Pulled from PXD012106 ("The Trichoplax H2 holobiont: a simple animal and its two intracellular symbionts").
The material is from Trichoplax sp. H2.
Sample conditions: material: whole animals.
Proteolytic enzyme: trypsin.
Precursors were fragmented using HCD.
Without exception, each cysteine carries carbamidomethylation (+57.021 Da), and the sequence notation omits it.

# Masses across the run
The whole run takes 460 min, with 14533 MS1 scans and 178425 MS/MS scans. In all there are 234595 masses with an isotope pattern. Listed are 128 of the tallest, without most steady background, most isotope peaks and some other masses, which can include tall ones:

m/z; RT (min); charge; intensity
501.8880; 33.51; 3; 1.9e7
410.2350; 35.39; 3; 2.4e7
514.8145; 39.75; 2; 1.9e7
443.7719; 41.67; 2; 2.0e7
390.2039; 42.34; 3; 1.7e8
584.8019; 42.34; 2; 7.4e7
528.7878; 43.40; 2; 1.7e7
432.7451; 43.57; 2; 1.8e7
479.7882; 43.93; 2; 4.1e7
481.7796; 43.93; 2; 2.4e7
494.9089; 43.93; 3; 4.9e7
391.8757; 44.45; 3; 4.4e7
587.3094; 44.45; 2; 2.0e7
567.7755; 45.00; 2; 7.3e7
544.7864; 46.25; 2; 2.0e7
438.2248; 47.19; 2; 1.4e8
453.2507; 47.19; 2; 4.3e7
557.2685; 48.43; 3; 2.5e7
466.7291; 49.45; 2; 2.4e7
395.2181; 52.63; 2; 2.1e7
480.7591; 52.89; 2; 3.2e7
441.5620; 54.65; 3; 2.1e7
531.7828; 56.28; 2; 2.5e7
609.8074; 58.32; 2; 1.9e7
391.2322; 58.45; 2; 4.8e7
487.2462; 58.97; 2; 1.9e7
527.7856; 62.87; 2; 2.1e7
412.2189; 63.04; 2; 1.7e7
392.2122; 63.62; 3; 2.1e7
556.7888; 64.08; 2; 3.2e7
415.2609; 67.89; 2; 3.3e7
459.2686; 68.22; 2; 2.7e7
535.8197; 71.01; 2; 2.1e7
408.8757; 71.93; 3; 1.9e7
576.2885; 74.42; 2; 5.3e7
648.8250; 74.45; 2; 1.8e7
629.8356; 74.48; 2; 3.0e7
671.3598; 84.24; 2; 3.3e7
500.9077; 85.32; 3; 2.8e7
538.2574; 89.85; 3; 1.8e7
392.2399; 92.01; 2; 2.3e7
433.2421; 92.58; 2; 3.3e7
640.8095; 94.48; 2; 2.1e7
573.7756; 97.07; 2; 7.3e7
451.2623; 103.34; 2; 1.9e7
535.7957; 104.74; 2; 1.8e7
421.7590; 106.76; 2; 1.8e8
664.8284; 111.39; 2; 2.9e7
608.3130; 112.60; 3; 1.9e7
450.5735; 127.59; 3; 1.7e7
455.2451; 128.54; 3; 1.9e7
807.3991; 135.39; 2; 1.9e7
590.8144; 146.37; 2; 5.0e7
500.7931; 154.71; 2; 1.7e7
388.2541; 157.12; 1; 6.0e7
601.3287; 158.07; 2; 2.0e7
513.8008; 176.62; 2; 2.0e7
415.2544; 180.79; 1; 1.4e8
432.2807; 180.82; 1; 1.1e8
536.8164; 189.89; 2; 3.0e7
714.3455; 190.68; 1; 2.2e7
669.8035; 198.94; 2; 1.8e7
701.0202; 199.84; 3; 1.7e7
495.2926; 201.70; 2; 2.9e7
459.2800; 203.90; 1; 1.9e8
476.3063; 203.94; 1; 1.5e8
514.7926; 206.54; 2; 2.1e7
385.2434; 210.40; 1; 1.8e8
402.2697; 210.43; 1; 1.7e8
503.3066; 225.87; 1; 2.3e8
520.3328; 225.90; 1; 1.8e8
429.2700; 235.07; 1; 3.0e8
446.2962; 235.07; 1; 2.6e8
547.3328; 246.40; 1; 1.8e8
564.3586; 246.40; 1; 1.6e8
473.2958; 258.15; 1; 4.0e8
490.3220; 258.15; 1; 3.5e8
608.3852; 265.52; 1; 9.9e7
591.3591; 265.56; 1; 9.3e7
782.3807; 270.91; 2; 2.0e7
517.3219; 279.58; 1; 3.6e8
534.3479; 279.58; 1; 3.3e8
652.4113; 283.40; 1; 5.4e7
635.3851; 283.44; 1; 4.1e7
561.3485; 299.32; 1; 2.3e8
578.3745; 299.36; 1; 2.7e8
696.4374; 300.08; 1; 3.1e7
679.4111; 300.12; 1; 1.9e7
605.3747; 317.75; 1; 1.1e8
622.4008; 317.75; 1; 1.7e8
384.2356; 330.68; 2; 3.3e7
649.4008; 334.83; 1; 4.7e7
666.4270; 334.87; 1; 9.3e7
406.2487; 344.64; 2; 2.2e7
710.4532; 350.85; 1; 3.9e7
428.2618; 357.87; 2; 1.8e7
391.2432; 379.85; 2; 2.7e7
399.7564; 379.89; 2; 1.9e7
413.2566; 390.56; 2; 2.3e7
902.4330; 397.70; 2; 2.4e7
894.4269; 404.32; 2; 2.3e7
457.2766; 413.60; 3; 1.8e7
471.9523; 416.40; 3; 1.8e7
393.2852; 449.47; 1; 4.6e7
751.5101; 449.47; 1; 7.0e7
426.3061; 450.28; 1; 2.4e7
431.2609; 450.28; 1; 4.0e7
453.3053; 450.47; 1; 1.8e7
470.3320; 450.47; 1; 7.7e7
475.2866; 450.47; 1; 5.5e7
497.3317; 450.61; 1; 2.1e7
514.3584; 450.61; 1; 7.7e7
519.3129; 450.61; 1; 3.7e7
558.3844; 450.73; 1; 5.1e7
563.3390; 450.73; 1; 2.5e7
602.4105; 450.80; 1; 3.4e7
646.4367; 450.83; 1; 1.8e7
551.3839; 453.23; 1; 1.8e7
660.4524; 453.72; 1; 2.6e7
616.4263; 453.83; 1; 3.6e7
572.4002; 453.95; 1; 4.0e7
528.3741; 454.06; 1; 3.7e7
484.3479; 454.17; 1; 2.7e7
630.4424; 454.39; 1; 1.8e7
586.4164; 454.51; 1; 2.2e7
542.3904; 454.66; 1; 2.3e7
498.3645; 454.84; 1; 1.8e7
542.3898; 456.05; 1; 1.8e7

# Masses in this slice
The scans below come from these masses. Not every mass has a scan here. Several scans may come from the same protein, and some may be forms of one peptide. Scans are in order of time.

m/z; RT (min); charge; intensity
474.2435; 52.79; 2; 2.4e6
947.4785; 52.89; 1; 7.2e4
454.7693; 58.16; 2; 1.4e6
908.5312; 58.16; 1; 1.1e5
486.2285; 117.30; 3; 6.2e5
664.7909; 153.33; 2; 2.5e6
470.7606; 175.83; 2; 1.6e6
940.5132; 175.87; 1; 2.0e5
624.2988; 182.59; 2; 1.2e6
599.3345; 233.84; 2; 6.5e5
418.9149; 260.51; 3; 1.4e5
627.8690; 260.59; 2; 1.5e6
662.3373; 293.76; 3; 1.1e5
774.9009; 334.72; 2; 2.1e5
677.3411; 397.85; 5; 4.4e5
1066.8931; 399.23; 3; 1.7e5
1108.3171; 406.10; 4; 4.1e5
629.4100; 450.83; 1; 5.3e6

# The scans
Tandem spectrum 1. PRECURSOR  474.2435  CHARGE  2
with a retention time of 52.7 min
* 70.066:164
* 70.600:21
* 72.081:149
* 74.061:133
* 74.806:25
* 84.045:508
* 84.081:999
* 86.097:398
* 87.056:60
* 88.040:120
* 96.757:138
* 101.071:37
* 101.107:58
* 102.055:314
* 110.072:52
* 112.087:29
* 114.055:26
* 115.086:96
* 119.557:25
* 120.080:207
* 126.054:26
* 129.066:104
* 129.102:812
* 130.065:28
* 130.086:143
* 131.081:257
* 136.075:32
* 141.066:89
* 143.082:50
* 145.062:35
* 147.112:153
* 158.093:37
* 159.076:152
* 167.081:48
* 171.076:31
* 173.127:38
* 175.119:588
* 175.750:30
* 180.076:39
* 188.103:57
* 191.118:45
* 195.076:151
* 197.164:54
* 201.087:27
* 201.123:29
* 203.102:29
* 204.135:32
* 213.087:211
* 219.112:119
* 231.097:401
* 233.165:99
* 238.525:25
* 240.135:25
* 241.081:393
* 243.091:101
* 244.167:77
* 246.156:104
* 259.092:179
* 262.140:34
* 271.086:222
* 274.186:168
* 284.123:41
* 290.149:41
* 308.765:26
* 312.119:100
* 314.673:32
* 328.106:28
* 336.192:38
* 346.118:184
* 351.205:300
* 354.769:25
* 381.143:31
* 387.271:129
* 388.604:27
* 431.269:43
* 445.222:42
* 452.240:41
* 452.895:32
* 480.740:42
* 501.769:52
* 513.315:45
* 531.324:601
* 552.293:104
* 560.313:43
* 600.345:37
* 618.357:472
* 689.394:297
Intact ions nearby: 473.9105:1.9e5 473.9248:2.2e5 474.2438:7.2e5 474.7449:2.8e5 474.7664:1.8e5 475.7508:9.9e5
Peak assignments:
175.12,y(1)+
274.19,y(2)+
387.27,y(3)+
531.32,y(5)+
618.36,y(6)+
689.39,y(7)+
259.09,b(2)+
158.09,y(1)-NH3+
513.32,y(5)-H2O+
600.35,y(6)-H2O+
336.19,y(7)-H2O++
241.08,b(2)-H2O+
312.12,b(3)-H2O+
102.06,a(1)+
231.10,a(2)+
72.08,imm(V)
84.05,imm(E-H2O)
86.10,imm(L/I)
112.09,imm(R-NH3)
Candidate: EEASGSLVR - 99%
From: Lethal giant larvae homologue 2 domain-containing protein (TRIADDRAFT_31093, B3S8G3, Trichoplax adhaerens)

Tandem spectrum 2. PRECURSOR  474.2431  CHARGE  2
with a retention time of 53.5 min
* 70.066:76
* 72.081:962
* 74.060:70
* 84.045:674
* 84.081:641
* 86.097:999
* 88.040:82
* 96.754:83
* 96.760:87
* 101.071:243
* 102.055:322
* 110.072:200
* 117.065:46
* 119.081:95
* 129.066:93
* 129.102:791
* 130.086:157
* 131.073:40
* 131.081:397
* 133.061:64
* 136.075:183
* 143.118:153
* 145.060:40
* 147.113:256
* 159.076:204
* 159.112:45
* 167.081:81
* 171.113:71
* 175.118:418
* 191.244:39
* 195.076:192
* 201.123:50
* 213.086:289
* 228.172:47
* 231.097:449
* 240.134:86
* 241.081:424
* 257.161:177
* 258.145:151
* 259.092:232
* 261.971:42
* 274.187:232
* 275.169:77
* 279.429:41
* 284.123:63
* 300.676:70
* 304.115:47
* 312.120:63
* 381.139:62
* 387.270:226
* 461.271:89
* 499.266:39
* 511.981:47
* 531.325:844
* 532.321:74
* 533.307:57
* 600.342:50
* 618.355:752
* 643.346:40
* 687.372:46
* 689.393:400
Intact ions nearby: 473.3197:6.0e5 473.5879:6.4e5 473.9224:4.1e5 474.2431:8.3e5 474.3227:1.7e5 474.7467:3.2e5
Same precursor as scan 1. Shared peaks include scan 1's b(2)+, y(1)+, y(2)+, y(3)+, y(5)+, y(6)+ and y(7)+.
Peak assignments:
175.12,y(1)+
274.19,y(2)+
387.27,y(3)+
531.33,y(5)+
618.36,y(6)+
689.39,y(7)+
259.09,b(2)+
257.16,y(2)-NH3+
600.34,y(6)-H2O+
300.68,y(6)-H2O++
241.08,b(2)-H2O+
312.12,b(3)-H2O+
102.06,a(1)+
231.10,a(2)+
117.07,int(SG-CO)
131.08,int(AS-CO)
145.06,int(SG)
159.08,int(AS)
201.12,int(SL)
240.13,int(GSL-H2O)
258.15,int(GSL)
72.08,imm(V)
84.05,imm(E-H2O)
86.10,imm(L/I)
Candidate: EEASGSLVR - 99%
From: Lethal giant larvae homologue 2 domain-containing protein (TRIADDRAFT_31093, B3S8G3, Trichoplax adhaerens)

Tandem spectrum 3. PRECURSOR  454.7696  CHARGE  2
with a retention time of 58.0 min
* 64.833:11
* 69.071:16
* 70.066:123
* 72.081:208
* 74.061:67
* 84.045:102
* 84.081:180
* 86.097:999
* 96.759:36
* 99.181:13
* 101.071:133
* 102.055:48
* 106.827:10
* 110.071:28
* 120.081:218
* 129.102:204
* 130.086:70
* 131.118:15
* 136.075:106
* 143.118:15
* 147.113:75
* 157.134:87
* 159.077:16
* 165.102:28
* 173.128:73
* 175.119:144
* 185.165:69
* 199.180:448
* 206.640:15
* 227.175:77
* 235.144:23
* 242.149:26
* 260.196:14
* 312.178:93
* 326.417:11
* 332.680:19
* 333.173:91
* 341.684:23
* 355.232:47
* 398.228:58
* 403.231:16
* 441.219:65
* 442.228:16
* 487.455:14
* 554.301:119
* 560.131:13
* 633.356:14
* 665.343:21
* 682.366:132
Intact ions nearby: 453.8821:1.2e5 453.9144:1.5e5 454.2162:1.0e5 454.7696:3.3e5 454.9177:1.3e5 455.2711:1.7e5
Peak assignments:
175.12,y(1)+
312.18,y(2)+
441.22,y(3)+
554.30,y(4)+
682.37,y(5)+
341.68,y(5)++
398.23,y(6)++
227.18,b(2)+
355.23,b(3)+
665.34,y(5)-NH3+
332.68,y(5)-H2O++
333.17,y(5)-NH3++
199.18,a(2)+
242.15,int(IQ)
84.05,imm(E-H2O)
86.10,imm(L/I)
101.07,imm(Q)
102.06,imm(E)
110.07,imm(H)
Candidate: IIQLEHR - 99%
From: Lethal giant larvae homologue 2 domain-containing protein (TRIADDRAFT_31093, B3S8G3, Trichoplax adhaerens)

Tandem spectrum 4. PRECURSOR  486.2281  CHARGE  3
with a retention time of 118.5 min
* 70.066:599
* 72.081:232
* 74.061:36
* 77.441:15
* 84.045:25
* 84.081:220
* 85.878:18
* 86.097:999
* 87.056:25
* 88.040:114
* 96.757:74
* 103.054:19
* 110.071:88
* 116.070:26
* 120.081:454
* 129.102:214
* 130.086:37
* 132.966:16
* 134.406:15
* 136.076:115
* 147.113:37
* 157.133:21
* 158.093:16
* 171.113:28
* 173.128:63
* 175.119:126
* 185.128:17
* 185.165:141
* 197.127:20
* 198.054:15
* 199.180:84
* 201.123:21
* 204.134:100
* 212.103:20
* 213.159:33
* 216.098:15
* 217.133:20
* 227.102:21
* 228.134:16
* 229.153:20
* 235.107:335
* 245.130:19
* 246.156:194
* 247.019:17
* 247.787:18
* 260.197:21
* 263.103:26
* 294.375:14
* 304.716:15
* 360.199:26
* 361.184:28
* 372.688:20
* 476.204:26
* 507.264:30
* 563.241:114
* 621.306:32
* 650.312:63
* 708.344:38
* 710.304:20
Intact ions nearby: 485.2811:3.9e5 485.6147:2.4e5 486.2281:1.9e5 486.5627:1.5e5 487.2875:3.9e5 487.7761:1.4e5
Peak assignments:
175.12,y(1)+
246.16,y(2)+
361.18,y(3)+
476.20,y(4)+
563.24,y(5)+
710.30,y(6)+
650.31,b(6)+
158.09,y(1)-NH3+
70.07,imm(P)
72.08,imm(V)
84.08,imm(K-NH3)
88.04,imm(D)
120.08,imm(F)
136.08,imm(Y)
Candidate: KVGSYDPFSDDAR - 99%
From: Lethal giant larvae homologue 2 domain-containing protein (TRIADDRAFT_31093, B3S8G3, Trichoplax adhaerens)

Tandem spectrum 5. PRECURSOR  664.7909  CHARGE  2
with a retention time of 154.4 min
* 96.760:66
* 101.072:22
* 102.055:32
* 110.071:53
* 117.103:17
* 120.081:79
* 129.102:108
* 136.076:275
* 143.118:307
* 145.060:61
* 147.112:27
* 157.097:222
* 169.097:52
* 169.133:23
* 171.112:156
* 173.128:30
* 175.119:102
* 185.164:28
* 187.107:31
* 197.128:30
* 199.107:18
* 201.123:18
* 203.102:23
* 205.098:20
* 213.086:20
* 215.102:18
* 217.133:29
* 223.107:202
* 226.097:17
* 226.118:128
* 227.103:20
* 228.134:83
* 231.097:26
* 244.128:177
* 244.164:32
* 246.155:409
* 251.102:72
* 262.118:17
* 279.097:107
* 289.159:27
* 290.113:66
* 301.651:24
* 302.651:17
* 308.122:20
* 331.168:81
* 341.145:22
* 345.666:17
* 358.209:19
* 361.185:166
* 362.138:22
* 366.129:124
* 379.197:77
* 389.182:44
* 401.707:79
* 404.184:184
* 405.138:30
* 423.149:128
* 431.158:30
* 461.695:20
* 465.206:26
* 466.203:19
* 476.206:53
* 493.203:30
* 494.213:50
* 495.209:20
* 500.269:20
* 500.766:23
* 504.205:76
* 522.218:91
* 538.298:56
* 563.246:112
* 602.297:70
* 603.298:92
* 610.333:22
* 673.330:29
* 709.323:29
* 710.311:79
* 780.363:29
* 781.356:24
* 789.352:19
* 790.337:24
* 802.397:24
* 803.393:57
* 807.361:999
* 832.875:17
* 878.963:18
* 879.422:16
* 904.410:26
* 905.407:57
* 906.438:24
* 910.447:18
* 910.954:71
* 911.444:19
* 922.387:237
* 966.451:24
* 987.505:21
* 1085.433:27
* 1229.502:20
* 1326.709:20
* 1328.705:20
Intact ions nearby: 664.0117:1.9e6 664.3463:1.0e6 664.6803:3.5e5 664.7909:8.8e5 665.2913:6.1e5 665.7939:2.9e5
Compared with scan 4, this peptide measures about 128.10 Da lighter. Shared peaks include scan 4's y(1)+, y(2)+, y(3)+, y(4)+, y(5)+ and y(6)+. Moved by the same mass: that scan's b(6)+ to 522.22 (b(5)+ here).
Peak assignments:
175.12,y(1)+
246.16,y(2)+
361.19,y(3)+
476.21,y(4)+
563.25,y(5)+
710.31,y(6)+
807.36,y(7)+
404.18,y(7)++
922.39,y(8)+
461.70,y(8)++
1229.50,y(11)+
157.10,b(2)+
244.13,b(3)+
522.22,b(5)+
789.35,y(7)-H2O+
790.34,y(7)-NH3+
226.12,b(3)-H2O+
389.18,b(4)-H2O+
504.21,b(5)-H2O+
129.10,a(2)+
145.06,int(GS)
213.09,int(DP)
223.11,int(SY-CO)
251.10,int(SY)
279.10,int(YD)
290.11,int(GSY-H2O)
308.12,int(GSY)
366.13,int(SYD)
423.15,int(GSYD)
120.08,imm(F)
136.08,imm(Y)
Candidate: VGSYDPFSDDAR - 99%
From: Lethal giant larvae homologue 2 domain-containing protein (TRIADDRAFT_31093, B3S8G3, Trichoplax adhaerens)

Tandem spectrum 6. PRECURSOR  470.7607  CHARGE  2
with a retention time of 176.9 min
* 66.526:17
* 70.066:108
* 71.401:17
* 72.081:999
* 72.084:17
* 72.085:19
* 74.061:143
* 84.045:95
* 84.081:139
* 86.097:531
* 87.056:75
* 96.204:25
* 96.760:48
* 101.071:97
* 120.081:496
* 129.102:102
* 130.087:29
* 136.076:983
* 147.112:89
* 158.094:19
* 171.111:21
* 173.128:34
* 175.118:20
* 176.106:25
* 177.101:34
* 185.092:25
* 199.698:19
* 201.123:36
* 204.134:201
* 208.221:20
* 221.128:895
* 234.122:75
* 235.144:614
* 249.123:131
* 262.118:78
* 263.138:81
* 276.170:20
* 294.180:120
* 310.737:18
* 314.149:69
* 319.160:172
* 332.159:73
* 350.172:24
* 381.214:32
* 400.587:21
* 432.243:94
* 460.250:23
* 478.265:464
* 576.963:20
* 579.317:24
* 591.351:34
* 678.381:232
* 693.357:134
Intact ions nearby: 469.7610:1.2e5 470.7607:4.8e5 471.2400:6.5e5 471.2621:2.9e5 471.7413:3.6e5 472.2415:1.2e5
Peak assignments:
147.11,y(1)+
294.18,y(2)+
381.21,y(3)+
478.27,y(4)+
591.35,y(5)+
678.38,y(6)+
263.14,b(2)+
350.17,b(3)+
129.10,y(1)-H2O+
130.09,y(1)-NH3+
276.17,y(2)-H2O+
460.25,y(4)-H2O+
332.16,b(3)-H2O+
235.14,a(2)+
173.13,int(SL-CO)
185.09,int(PS)
201.12,int(SL)
70.07,imm(P)
72.08,imm(V)
84.08,imm(K-NH3)
86.10,imm(L/I)
120.08,imm(F)
136.08,imm(Y)
Candidate: VYSLPSFK - 99%
From: Lethal giant larvae homologue 2 domain-containing protein (TRIADDRAFT_31093, B3S8G3, Trichoplax adhaerens)

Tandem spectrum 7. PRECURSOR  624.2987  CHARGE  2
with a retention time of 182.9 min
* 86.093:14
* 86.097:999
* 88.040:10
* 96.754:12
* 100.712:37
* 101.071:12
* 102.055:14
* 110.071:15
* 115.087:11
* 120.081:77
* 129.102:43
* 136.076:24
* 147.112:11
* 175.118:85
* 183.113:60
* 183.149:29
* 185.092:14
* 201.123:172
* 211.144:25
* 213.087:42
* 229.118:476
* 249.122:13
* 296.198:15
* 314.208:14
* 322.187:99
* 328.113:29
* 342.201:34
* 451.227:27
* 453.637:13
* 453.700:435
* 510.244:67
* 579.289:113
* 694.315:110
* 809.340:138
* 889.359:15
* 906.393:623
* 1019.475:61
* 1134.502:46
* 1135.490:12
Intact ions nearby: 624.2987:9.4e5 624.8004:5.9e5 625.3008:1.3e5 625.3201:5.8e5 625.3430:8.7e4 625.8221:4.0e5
Peak assignments:
175.12,y(1)+
322.19,y(2)+
451.23,y(3)+
579.29,y(4)+
694.32,y(5)+
809.34,y(6)+
906.39,y(7)+
453.70,y(7)++
1019.48,y(8)+
510.24,y(8)++
1134.50,y(9)+
229.12,b(2)+
342.20,b(3)+
889.36,y(7)-NH3+
201.12,a(2)+
314.21,a(3)+
183.15,int(LP-CO)
185.09,int(PD-CO)
211.14,int(LP)
213.09,int(PD)
328.11,int(PDD)
86.10,imm(L/I)
88.04,imm(D)
101.07,imm(Q)
102.06,imm(E)
120.08,imm(F)
Candidate: IDLPDDQEFR - 99%
From: Lethal giant larvae homologue 2 domain-containing protein (TRIADDRAFT_31093, B3S8G3, Trichoplax adhaerens)

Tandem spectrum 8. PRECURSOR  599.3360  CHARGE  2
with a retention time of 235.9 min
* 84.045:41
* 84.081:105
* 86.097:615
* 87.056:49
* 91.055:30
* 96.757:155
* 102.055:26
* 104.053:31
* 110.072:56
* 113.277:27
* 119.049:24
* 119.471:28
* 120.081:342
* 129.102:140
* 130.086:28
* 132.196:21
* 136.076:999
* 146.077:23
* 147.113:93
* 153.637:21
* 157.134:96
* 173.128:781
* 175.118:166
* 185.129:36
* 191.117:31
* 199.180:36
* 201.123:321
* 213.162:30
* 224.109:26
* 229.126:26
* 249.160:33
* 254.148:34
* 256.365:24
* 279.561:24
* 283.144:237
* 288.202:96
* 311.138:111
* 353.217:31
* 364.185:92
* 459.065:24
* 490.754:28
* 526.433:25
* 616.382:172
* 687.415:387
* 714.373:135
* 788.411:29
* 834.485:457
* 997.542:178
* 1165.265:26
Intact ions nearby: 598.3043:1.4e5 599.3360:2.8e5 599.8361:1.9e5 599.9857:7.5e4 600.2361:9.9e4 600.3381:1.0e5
Peak assignments:
175.12,y(1)+
288.20,y(2)+
616.38,y(5)+
687.42,y(6)+
834.49,y(7)+
997.54,y(8)+
201.12,b(2)+
364.19,b(3)+
490.75,y(8)-NH3++
173.13,a(2)+
283.14,int(YF-CO)
311.14,int(YF)
86.10,imm(L/I)
87.06,imm(N)
120.08,imm(F)
136.08,imm(Y)
Candidate: SLYFANTLIR - 99%
From: Lethal giant larvae homologue 2 domain-containing protein (TRIADDRAFT_31093, B3S8G3, Trichoplax adhaerens)

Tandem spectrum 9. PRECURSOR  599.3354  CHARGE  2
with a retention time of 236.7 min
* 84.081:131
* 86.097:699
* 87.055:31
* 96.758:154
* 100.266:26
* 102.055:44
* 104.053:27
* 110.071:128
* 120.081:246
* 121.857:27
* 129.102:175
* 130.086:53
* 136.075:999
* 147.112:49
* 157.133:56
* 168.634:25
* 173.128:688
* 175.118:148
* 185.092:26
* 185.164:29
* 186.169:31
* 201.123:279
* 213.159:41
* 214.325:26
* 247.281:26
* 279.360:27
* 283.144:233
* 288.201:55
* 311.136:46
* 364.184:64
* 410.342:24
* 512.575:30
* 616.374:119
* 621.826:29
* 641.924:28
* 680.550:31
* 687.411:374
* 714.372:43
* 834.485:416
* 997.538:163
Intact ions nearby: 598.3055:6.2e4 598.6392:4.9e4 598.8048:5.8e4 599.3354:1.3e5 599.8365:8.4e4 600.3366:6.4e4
Same precursor as scan 8. Recurring here: scan 8's b(2)+, b(3)+, y(1)+, y(2)+, y(5)+, y(6)+, y(7)+ and y(8)+.
Peak assignments:
175.12,y(1)+
288.20,y(2)+
616.37,y(5)+
687.41,y(6)+
834.49,y(7)+
997.54,y(8)+
201.12,b(2)+
364.18,b(3)+
173.13,a(2)+
283.14,int(YF-CO)
311.14,int(YF)
86.10,imm(L/I)
87.06,imm(N)
120.08,imm(F)
136.08,imm(Y)
Candidate: SLYFANTLIR - 99%
From: Lethal giant larvae homologue 2 domain-containing protein (TRIADDRAFT_31093, B3S8G3, Trichoplax adhaerens)

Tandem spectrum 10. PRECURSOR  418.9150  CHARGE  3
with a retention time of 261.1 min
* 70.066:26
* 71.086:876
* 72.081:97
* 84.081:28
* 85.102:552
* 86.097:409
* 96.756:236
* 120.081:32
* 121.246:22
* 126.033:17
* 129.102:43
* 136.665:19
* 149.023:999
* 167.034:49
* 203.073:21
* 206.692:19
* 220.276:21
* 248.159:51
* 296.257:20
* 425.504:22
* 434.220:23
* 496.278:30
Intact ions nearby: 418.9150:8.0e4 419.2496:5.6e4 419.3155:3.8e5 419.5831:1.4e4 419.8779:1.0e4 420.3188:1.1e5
Peak assignments:
248.16,y(2)+
434.22,y(4)+
496.28,b(5)+
129.10,y(1)-H2O+
70.07,imm(P)
72.08,imm(V)
84.08,imm(K-NH3)
86.10,imm(L/I)
Candidate: APIVDVLIADTK - 90%
From: Lethal giant larvae homologue 2 domain-containing protein (TRIADDRAFT_31093, B3S8G3, Trichoplax adhaerens)

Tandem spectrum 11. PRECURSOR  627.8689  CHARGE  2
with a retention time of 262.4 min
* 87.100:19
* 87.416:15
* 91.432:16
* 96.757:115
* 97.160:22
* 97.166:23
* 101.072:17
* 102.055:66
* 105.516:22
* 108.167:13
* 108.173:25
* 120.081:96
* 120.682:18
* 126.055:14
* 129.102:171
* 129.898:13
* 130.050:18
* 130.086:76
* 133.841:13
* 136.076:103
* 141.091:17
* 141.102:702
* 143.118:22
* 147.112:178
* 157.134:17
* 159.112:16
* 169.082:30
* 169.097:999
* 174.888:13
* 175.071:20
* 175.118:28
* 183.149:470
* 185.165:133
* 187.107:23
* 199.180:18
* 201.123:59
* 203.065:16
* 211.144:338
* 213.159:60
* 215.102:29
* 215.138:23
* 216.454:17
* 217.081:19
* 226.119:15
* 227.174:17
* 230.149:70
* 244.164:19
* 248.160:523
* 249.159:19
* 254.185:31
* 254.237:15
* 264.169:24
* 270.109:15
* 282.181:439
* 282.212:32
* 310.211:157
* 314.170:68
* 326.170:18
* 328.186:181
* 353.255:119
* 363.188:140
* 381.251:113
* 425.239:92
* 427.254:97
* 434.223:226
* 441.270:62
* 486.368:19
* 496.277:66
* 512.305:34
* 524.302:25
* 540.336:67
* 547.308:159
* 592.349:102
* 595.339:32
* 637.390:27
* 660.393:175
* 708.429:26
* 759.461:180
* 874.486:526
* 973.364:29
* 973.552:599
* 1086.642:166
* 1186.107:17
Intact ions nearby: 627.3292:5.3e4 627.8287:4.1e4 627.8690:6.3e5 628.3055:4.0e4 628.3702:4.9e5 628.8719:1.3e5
The same neutral mass as scan 10, at another charge. The peaks in common include that scan's b(5)+, y(2)+ and y(4)+.
Peak assignments:
147.11,y(1)+
248.16,y(2)+
363.19,y(3)+
434.22,y(4)+
547.31,y(5)+
660.39,y(6)+
759.46,y(7)+
874.49,y(8)+
973.55,y(9)+
1086.64,y(10)+
592.35,y(11)++
169.10,b(2)+
282.18,b(3)+
381.25,b(4)+
496.28,b(5)+
595.34,b(6)+
708.43,b(7)+
129.10,y(1)-H2O+
130.09,y(1)-NH3+
230.15,y(2)-H2O+
264.17,b(3)-H2O+
141.10,a(2)+
254.19,a(3)+
353.26,a(4)+
183.15,int(PI-CO)
185.17,int(IV-CO)
187.11,int(VD-CO)
199.18,int(LI-CO)
211.14,int(PI)
213.16,int(IV)
215.10,int(VD)
217.08,int(DT)
227.17,int(LI)
310.21,int(PIV)
314.17,int(VDV)
328.19,int(IVD)
425.24,int(PIVD)
427.25,int(IVDV)
441.27,int(DVLI)
637.39,int(PIVDVL)
Candidate: APIVDVLIADTK - 99%
From: Lethal giant larvae homologue 2 domain-containing protein (TRIADDRAFT_31093, B3S8G3, Trichoplax adhaerens)

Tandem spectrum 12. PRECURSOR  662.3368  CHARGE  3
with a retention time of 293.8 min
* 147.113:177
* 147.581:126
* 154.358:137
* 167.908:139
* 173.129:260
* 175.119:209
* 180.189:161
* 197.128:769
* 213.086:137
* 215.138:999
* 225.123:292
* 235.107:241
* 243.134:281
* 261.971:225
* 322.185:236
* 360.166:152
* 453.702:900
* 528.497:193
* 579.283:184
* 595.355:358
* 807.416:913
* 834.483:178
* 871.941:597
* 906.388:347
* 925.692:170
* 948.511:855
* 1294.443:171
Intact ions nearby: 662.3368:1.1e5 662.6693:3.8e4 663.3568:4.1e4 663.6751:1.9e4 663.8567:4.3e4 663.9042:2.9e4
Compared with scan 7, this peptide measures about 737.41 Da heavier. Recurring here: that scan's y(1)+, y(2)+, y(4)+, y(7)+ and y(7)++.
Peak assignments:
175.12,y(1)+
322.19,y(2)+
579.28,y(4)+
906.39,y(7)+
453.70,y(7)++
807.42,y(13)++
871.94,y(14)++
243.13,b(2)+
225.12,b(2)-H2O+
834.48,b(7)-NH3+
948.51,b(8)-H2O+
215.14,a(2)+
213.09,int(PD)
595.36,int(PIRID)
Candidate: ELEPIRIDLPDDQEFR - 90%
From: Lethal giant larvae homologue 2 domain-containing protein (TRIADDRAFT_31093, B3S8G3, Trichoplax adhaerens)

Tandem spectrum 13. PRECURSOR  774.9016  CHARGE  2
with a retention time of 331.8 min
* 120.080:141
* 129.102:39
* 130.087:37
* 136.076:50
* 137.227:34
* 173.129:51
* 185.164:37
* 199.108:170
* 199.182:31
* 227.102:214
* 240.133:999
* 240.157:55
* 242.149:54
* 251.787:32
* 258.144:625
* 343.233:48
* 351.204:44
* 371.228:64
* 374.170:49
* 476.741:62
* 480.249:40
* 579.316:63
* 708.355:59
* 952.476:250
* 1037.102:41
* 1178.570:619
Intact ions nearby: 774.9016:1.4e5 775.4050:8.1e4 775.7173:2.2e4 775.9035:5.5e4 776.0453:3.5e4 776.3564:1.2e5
Peak assignments:
351.20,y(3)+
480.25,y(4)+
579.32,y(5)+
708.36,y(6)+
952.48,y(8)+
476.74,y(8)++
1178.57,y(10)+
258.14,b(3)+
371.23,b(4)+
129.10,y(1)-H2O+
130.09,y(1)-NH3+
240.13,b(3)-H2O+
343.23,a(4)+
199.11,int(PE-CO)
227.10,int(PE)
374.17,int(EPF)
120.08,imm(F)
Candidate: GSILPEPFEVEFGK - 99%
From: Lethal giant larvae homologue 2 domain-containing protein (TRIADDRAFT_31093, B3S8G3, Trichoplax adhaerens)

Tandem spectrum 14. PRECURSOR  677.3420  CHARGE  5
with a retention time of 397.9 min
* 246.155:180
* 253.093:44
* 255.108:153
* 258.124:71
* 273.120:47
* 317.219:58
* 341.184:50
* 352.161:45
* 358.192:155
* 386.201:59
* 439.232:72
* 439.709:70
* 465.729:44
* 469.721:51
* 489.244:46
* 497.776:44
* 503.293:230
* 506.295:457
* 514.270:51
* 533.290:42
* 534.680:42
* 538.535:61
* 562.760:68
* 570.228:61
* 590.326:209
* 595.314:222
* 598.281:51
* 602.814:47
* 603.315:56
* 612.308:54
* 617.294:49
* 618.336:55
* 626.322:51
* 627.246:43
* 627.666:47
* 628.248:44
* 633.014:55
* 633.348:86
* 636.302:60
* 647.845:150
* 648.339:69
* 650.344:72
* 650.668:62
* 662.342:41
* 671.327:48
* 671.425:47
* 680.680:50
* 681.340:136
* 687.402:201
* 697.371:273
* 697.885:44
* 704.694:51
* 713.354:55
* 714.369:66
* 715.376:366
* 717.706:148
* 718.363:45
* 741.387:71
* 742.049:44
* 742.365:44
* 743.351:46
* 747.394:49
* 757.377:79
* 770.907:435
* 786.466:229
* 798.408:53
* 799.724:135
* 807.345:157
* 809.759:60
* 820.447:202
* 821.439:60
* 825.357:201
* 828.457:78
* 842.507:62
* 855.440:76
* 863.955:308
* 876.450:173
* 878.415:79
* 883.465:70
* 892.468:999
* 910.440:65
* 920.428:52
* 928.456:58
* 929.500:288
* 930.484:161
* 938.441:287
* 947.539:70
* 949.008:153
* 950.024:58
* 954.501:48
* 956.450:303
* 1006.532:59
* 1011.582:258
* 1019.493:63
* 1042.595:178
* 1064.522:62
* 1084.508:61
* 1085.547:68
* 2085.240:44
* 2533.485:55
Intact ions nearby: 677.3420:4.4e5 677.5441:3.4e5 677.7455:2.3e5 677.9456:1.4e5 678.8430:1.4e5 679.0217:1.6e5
Peak assignments:
246.16,y(2)+
503.29,y(4)+
715.38,y(6)+
358.19,y(6)++
828.46,y(7)+
929.50,y(8)+
1042.60,y(9)+
590.33,y(10)++
647.85,y(11)++
697.37,y(12)++
770.91,y(13)++
514.27,y(13)+++
820.45,y(14)++
863.96,y(15)++
892.47,y(16)++
595.31,y(16)+++
949.01,y(17)++
633.01,y(17)+++
1006.53,y(18)++
1085.55,y(20)++
809.76,y(22)+++
956.45,b(9)+
855.44,y(15)-NH3++
883.47,y(16)-H2O++
570.23,b(5)-H2O+
627.25,b(6)-H2O+
825.36,b(8)-H2O+
938.44,b(9)-H2O+
469.72,b(9)-H2O++
562.76,b(10)-H2O++
598.28,b(11)-H2O++
928.46,a(9)+
253.09,int(DH)
258.12,int(WA)
341.18,int(PDK)
352.16,int(VDH)
633.35,y(17)+++ isotope
Candidate: EGYTHGPTLWAGTN(deam)LGSVFVDHITLPDKEAR - 55%; alternatively EGYTHGPTLWAGTNLGSVFVDHITLPDKEAR with an M+1 precursor - 40%
Deamidation and a 13C precursor both add about 1 Da.
From: Lethal giant larvae homologue 2 domain-containing protein (TRIADDRAFT_31093, B3S8G3, Trichoplax adhaerens)

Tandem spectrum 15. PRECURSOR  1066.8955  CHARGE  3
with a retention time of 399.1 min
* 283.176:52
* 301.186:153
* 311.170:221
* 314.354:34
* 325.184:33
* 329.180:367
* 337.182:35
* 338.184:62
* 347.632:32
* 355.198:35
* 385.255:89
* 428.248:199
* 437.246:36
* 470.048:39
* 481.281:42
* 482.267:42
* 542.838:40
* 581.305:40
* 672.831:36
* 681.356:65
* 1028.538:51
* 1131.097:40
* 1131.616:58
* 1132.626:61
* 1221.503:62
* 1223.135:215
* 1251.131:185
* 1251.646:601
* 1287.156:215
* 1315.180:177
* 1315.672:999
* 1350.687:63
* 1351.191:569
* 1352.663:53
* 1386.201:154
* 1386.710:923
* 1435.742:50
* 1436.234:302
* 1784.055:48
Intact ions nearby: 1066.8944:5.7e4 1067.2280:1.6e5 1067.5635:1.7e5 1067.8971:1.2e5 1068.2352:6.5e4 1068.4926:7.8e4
Peak assignments:
385.26,y(3)+
1251.13,y(22)++
1315.18,y(24)++
1350.69,y(25)++
1386.20,y(26)++
1435.74,y(27)++
329.18,b(3)+
428.25,b(4)+
311.17,b(3)-H2O+
681.36,b(8)-NH3+
301.19,a(3)+
Candidate: NTLVAAGAGGQVLVFELSEEATERELEPIR - 60%
From: Lethal giant larvae homologue 2 domain-containing protein (TRIADDRAFT_31093, B3S8G3, Trichoplax adhaerens), if the peptide is right

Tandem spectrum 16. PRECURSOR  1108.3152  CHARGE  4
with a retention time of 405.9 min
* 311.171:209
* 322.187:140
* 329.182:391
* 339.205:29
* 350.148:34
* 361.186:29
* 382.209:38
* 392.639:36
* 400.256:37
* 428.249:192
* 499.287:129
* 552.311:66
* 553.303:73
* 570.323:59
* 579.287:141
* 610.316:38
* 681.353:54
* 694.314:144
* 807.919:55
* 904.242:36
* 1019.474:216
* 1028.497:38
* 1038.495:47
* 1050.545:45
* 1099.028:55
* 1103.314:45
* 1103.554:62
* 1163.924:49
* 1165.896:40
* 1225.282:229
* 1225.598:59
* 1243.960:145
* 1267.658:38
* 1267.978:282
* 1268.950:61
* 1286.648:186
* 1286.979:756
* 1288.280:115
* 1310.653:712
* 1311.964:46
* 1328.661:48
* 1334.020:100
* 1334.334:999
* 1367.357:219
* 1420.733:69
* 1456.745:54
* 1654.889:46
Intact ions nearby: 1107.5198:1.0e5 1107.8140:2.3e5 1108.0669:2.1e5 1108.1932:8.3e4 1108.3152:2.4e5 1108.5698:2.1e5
Peak assignments:
322.19,y(2)+
579.29,y(4)+
694.31,y(5)+
1019.47,y(8)+
1243.96,y(32)+++
329.18,b(3)+
428.25,b(4)+
499.29,b(5)+
570.32,b(6)+
1286.65,b(25)++
311.17,b(3)-H2O+
552.31,b(6)-H2O+
553.30,b(6)-NH3+
610.32,b(7)-NH3+
681.35,b(8)-NH3+
400.26,a(4)+
1103.31,parent-NH3++++
Candidate: NTLVAAGAGGQVLVFELSEEATERELEPIRIDLPDDQEFR with an M+3 precursor - 85%
From: Lethal giant larvae homologue 2 domain-containing protein (TRIADDRAFT_31093, B3S8G3, Trichoplax adhaerens)

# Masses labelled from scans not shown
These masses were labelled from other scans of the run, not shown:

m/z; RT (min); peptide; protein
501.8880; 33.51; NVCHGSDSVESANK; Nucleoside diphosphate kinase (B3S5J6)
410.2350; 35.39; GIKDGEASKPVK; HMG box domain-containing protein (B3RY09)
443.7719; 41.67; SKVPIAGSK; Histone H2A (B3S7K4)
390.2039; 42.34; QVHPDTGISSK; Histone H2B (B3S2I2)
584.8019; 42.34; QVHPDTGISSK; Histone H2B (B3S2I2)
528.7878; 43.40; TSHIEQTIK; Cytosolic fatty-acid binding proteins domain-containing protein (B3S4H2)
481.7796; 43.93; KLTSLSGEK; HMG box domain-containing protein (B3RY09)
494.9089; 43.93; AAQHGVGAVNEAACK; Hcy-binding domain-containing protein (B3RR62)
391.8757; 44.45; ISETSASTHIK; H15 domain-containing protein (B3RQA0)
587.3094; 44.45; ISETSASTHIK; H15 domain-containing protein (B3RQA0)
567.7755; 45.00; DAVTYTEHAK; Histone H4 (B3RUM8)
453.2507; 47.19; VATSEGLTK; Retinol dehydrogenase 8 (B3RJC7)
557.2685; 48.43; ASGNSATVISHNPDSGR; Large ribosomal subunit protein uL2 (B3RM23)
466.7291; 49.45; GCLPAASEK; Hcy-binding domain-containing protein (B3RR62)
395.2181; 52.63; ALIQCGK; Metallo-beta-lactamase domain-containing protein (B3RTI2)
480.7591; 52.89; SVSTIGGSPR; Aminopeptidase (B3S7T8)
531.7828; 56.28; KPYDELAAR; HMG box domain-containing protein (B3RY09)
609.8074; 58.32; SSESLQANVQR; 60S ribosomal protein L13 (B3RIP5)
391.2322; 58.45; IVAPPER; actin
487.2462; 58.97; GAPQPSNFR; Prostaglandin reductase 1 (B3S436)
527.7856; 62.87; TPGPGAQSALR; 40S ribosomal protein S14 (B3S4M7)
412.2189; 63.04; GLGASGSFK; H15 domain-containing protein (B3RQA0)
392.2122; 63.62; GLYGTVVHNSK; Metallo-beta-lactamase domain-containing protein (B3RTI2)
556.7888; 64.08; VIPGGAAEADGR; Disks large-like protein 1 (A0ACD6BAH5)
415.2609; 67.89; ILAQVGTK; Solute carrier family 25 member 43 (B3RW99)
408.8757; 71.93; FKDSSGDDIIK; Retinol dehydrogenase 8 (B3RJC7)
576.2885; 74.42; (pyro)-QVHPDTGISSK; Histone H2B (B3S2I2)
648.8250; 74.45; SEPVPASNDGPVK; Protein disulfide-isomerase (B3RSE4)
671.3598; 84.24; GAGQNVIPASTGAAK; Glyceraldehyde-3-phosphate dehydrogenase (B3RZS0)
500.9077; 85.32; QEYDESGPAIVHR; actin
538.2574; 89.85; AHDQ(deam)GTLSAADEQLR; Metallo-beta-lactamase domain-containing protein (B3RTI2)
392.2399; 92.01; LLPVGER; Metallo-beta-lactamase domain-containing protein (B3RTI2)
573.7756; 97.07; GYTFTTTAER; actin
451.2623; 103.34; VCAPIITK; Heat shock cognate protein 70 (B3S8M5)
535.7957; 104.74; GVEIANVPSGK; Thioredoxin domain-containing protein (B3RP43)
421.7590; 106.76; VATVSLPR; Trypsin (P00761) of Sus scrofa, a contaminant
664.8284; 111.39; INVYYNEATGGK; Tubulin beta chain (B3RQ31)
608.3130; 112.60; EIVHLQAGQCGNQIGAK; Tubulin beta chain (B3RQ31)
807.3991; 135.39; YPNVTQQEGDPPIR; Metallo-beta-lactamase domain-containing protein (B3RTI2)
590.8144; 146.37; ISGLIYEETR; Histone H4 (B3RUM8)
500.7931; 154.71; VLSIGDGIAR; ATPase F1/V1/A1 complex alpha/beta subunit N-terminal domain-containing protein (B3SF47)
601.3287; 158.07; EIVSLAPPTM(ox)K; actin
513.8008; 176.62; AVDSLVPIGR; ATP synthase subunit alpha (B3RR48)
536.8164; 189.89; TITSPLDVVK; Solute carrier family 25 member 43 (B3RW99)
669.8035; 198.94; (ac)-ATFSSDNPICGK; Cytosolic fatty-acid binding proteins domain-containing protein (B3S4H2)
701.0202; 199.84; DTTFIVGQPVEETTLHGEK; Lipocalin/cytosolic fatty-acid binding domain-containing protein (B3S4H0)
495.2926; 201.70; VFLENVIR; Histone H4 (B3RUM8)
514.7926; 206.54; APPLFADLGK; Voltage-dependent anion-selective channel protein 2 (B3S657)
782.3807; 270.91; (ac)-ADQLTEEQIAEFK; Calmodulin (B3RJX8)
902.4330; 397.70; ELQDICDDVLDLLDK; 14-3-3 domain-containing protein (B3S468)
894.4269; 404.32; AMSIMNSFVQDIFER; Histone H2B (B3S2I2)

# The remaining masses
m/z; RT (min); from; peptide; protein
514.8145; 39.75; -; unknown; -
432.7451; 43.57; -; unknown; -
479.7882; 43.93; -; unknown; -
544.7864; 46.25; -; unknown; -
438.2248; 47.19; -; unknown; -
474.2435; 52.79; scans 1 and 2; EEASGSLVR; Lethal giant larvae homologue 2 domain-containing protein (B3S8G3)
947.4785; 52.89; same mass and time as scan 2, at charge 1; EEASGSLVR; Lethal giant larvae homologue 2 domain-containing protein (B3S8G3)
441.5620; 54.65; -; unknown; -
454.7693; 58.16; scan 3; IIQLEHR; Lethal giant larvae homologue 2 domain-containing protein (B3S8G3)
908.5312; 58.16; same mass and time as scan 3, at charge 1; IIQLEHR; Lethal giant larvae homologue 2 domain-containing protein (B3S8G3)
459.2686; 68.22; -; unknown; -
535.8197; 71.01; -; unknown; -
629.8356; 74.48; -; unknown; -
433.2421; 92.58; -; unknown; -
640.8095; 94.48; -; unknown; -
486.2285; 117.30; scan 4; KVGSYDPFSDDAR; Lethal giant larvae homologue 2 domain-containing protein (B3S8G3)
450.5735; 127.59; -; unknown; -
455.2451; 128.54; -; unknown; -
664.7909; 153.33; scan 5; VGSYDPFSDDAR; Lethal giant larvae homologue 2 domain-containing protein (B3S8G3)
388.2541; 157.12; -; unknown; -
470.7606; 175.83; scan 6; VYSLPSFK; Lethal giant larvae homologue 2 domain-containing protein (B3S8G3)
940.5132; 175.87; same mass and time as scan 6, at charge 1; VYSLPSFK; Lethal giant larvae homologue 2 domain-containing protein (B3S8G3)
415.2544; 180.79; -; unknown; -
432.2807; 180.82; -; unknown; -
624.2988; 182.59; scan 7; IDLPDDQEFR; Lethal giant larvae homologue 2 domain-containing protein (B3S8G3)
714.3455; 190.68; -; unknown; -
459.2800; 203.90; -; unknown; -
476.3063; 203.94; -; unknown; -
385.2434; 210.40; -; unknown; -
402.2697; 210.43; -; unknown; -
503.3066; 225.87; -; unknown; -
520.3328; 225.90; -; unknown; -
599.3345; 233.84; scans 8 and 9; SLYFANTLIR; Lethal giant larvae homologue 2 domain-containing protein (B3S8G3)
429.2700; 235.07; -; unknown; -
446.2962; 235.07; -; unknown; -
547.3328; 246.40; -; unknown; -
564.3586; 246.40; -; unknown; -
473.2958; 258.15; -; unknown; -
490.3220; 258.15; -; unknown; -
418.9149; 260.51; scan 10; APIVDVLIADTK; Lethal giant larvae homologue 2 domain-containing protein (B3S8G3)
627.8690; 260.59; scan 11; APIVDVLIADTK; Lethal giant larvae homologue 2 domain-containing protein (B3S8G3)
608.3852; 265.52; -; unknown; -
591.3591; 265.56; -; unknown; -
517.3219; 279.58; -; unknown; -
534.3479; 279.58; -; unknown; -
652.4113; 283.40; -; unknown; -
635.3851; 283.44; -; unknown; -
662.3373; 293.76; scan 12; ELEPIRIDLPDDQEFR; Lethal giant larvae homologue 2 domain-containing protein (B3S8G3)
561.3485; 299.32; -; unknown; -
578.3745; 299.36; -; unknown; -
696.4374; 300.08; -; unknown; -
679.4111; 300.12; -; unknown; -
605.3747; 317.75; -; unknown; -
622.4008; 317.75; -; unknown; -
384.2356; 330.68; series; likely a PEG-type polymer or detergent, one of a series 44.026 Da apart in neutral mass; -
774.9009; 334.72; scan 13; GSILPEPFEVEFGK; Lethal giant larvae homologue 2 domain-containing protein (B3S8G3)
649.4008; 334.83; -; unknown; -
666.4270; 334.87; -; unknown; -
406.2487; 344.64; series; likely a PEG-type polymer or detergent, one of a series 44.026 Da apart in neutral mass; -
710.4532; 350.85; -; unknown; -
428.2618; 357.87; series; likely a PEG-type polymer or detergent, one of a series 44.026 Da apart in neutral mass; -
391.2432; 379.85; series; likely a PEG-type polymer or detergent, one of a series 44.026 Da apart in neutral mass; -
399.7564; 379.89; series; likely a PEG-type polymer or detergent, one of a series 44.026 Da apart in neutral mass; -
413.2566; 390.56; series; likely a PEG-type polymer or detergent, one of a series 44.026 Da apart in neutral mass; -
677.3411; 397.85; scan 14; EGYTHGPTLWAGTN(deam)LGSVFVDHITLPDKEAR (uncertain); Lethal giant larvae homologue 2 domain-containing protein (B3S8G3)
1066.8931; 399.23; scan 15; NTLVAAGAGGQVLVFELSEEATERELEPIR (uncertain); Lethal giant larvae homologue 2 domain-containing protein (B3S8G3), if the peptide is right
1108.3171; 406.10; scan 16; NTLVAAGAGGQVLVFELSEEATERELEPIRIDLPDDQEFR with an M+3 precursor; Lethal giant larvae homologue 2 domain-containing protein (B3S8G3)
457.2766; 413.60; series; likely a PEG-type polymer or detergent, one of a series 44.026 Da apart in neutral mass; -
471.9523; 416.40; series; likely a PEG-type polymer or detergent, one of a series 44.026 Da apart in neutral mass; -
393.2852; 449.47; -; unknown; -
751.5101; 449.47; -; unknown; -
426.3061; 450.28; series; likely a PEG-type polymer or detergent, one of a series 44.026 Da apart in neutral mass; -
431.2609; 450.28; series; likely a PEG-type polymer or detergent, one of a series 44.026 Da apart in neutral mass; -
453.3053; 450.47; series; likely a PEG-type polymer or detergent, one of a series 44.026 Da apart in neutral mass; -
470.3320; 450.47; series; likely a PEG-type polymer or detergent, one of a series 44.026 Da apart in neutral mass; -
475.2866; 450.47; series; likely a PEG-type polymer or detergent, one of a series 44.026 Da apart in neutral mass; -
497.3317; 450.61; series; likely a PEG-type polymer or detergent, one of a series 44.026 Da apart in neutral mass; -
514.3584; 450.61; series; likely a PEG-type polymer or detergent, one of a series 44.026 Da apart in neutral mass; -
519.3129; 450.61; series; likely a PEG-type polymer or detergent, one of a series 44.026 Da apart in neutral mass; -
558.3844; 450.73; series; likely a PEG-type polymer or detergent, one of a series 44.026 Da apart in neutral mass; -
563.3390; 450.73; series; likely a PEG-type polymer or detergent, one of a series 44.026 Da apart in neutral mass; -
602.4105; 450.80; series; likely a PEG-type polymer or detergent, one of a series 44.026 Da apart in neutral mass; -
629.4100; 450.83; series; likely a PEG-type polymer or detergent, one of a series 44.026 Da apart in neutral mass; -
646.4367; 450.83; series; likely a PEG-type polymer or detergent, one of a series 44.026 Da apart in neutral mass; -
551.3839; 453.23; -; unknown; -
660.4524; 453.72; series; likely a PEG-type polymer or detergent, one of a series 44.026 Da apart in neutral mass; -
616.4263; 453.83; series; likely a PEG-type polymer or detergent, one of a series 44.026 Da apart in neutral mass; -
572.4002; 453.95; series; likely a PEG-type polymer or detergent, one of a series 44.026 Da apart in neutral mass; -
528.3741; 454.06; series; likely a PEG-type polymer or detergent, one of a series 44.026 Da apart in neutral mass; -
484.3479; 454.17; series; likely a PEG-type polymer or detergent, one of a series 44.026 Da apart in neutral mass; -
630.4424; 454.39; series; likely a PEG-type polymer or detergent, one of a series 44.026 Da apart in neutral mass; -
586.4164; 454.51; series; likely a PEG-type polymer or detergent, one of a series 44.026 Da apart in neutral mass; -
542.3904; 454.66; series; likely a PEG-type polymer or detergent, one of a series 44.026 Da apart in neutral mass; -
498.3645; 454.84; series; likely a PEG-type polymer or detergent, one of a series 44.026 Da apart in neutral mass; -
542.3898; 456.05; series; likely a PEG-type polymer or detergent, one of a series 44.026 Da apart in neutral mass; -

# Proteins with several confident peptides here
- Scans 1, 2, 3, 4, 5, 6, 7, 8, 9, 10, 11, 12, 13, 14 and 16: 12 peptides of Lethal giant larvae homologue 2 domain-containing protein (TRIADDRAFT_31093, B3S8G3, Trichoplax adhaerens). These scans cover residues 453-465, 478-517, 650-699, 711-743 and 765-772 of its 900 residues. Scan 15 may belong here too.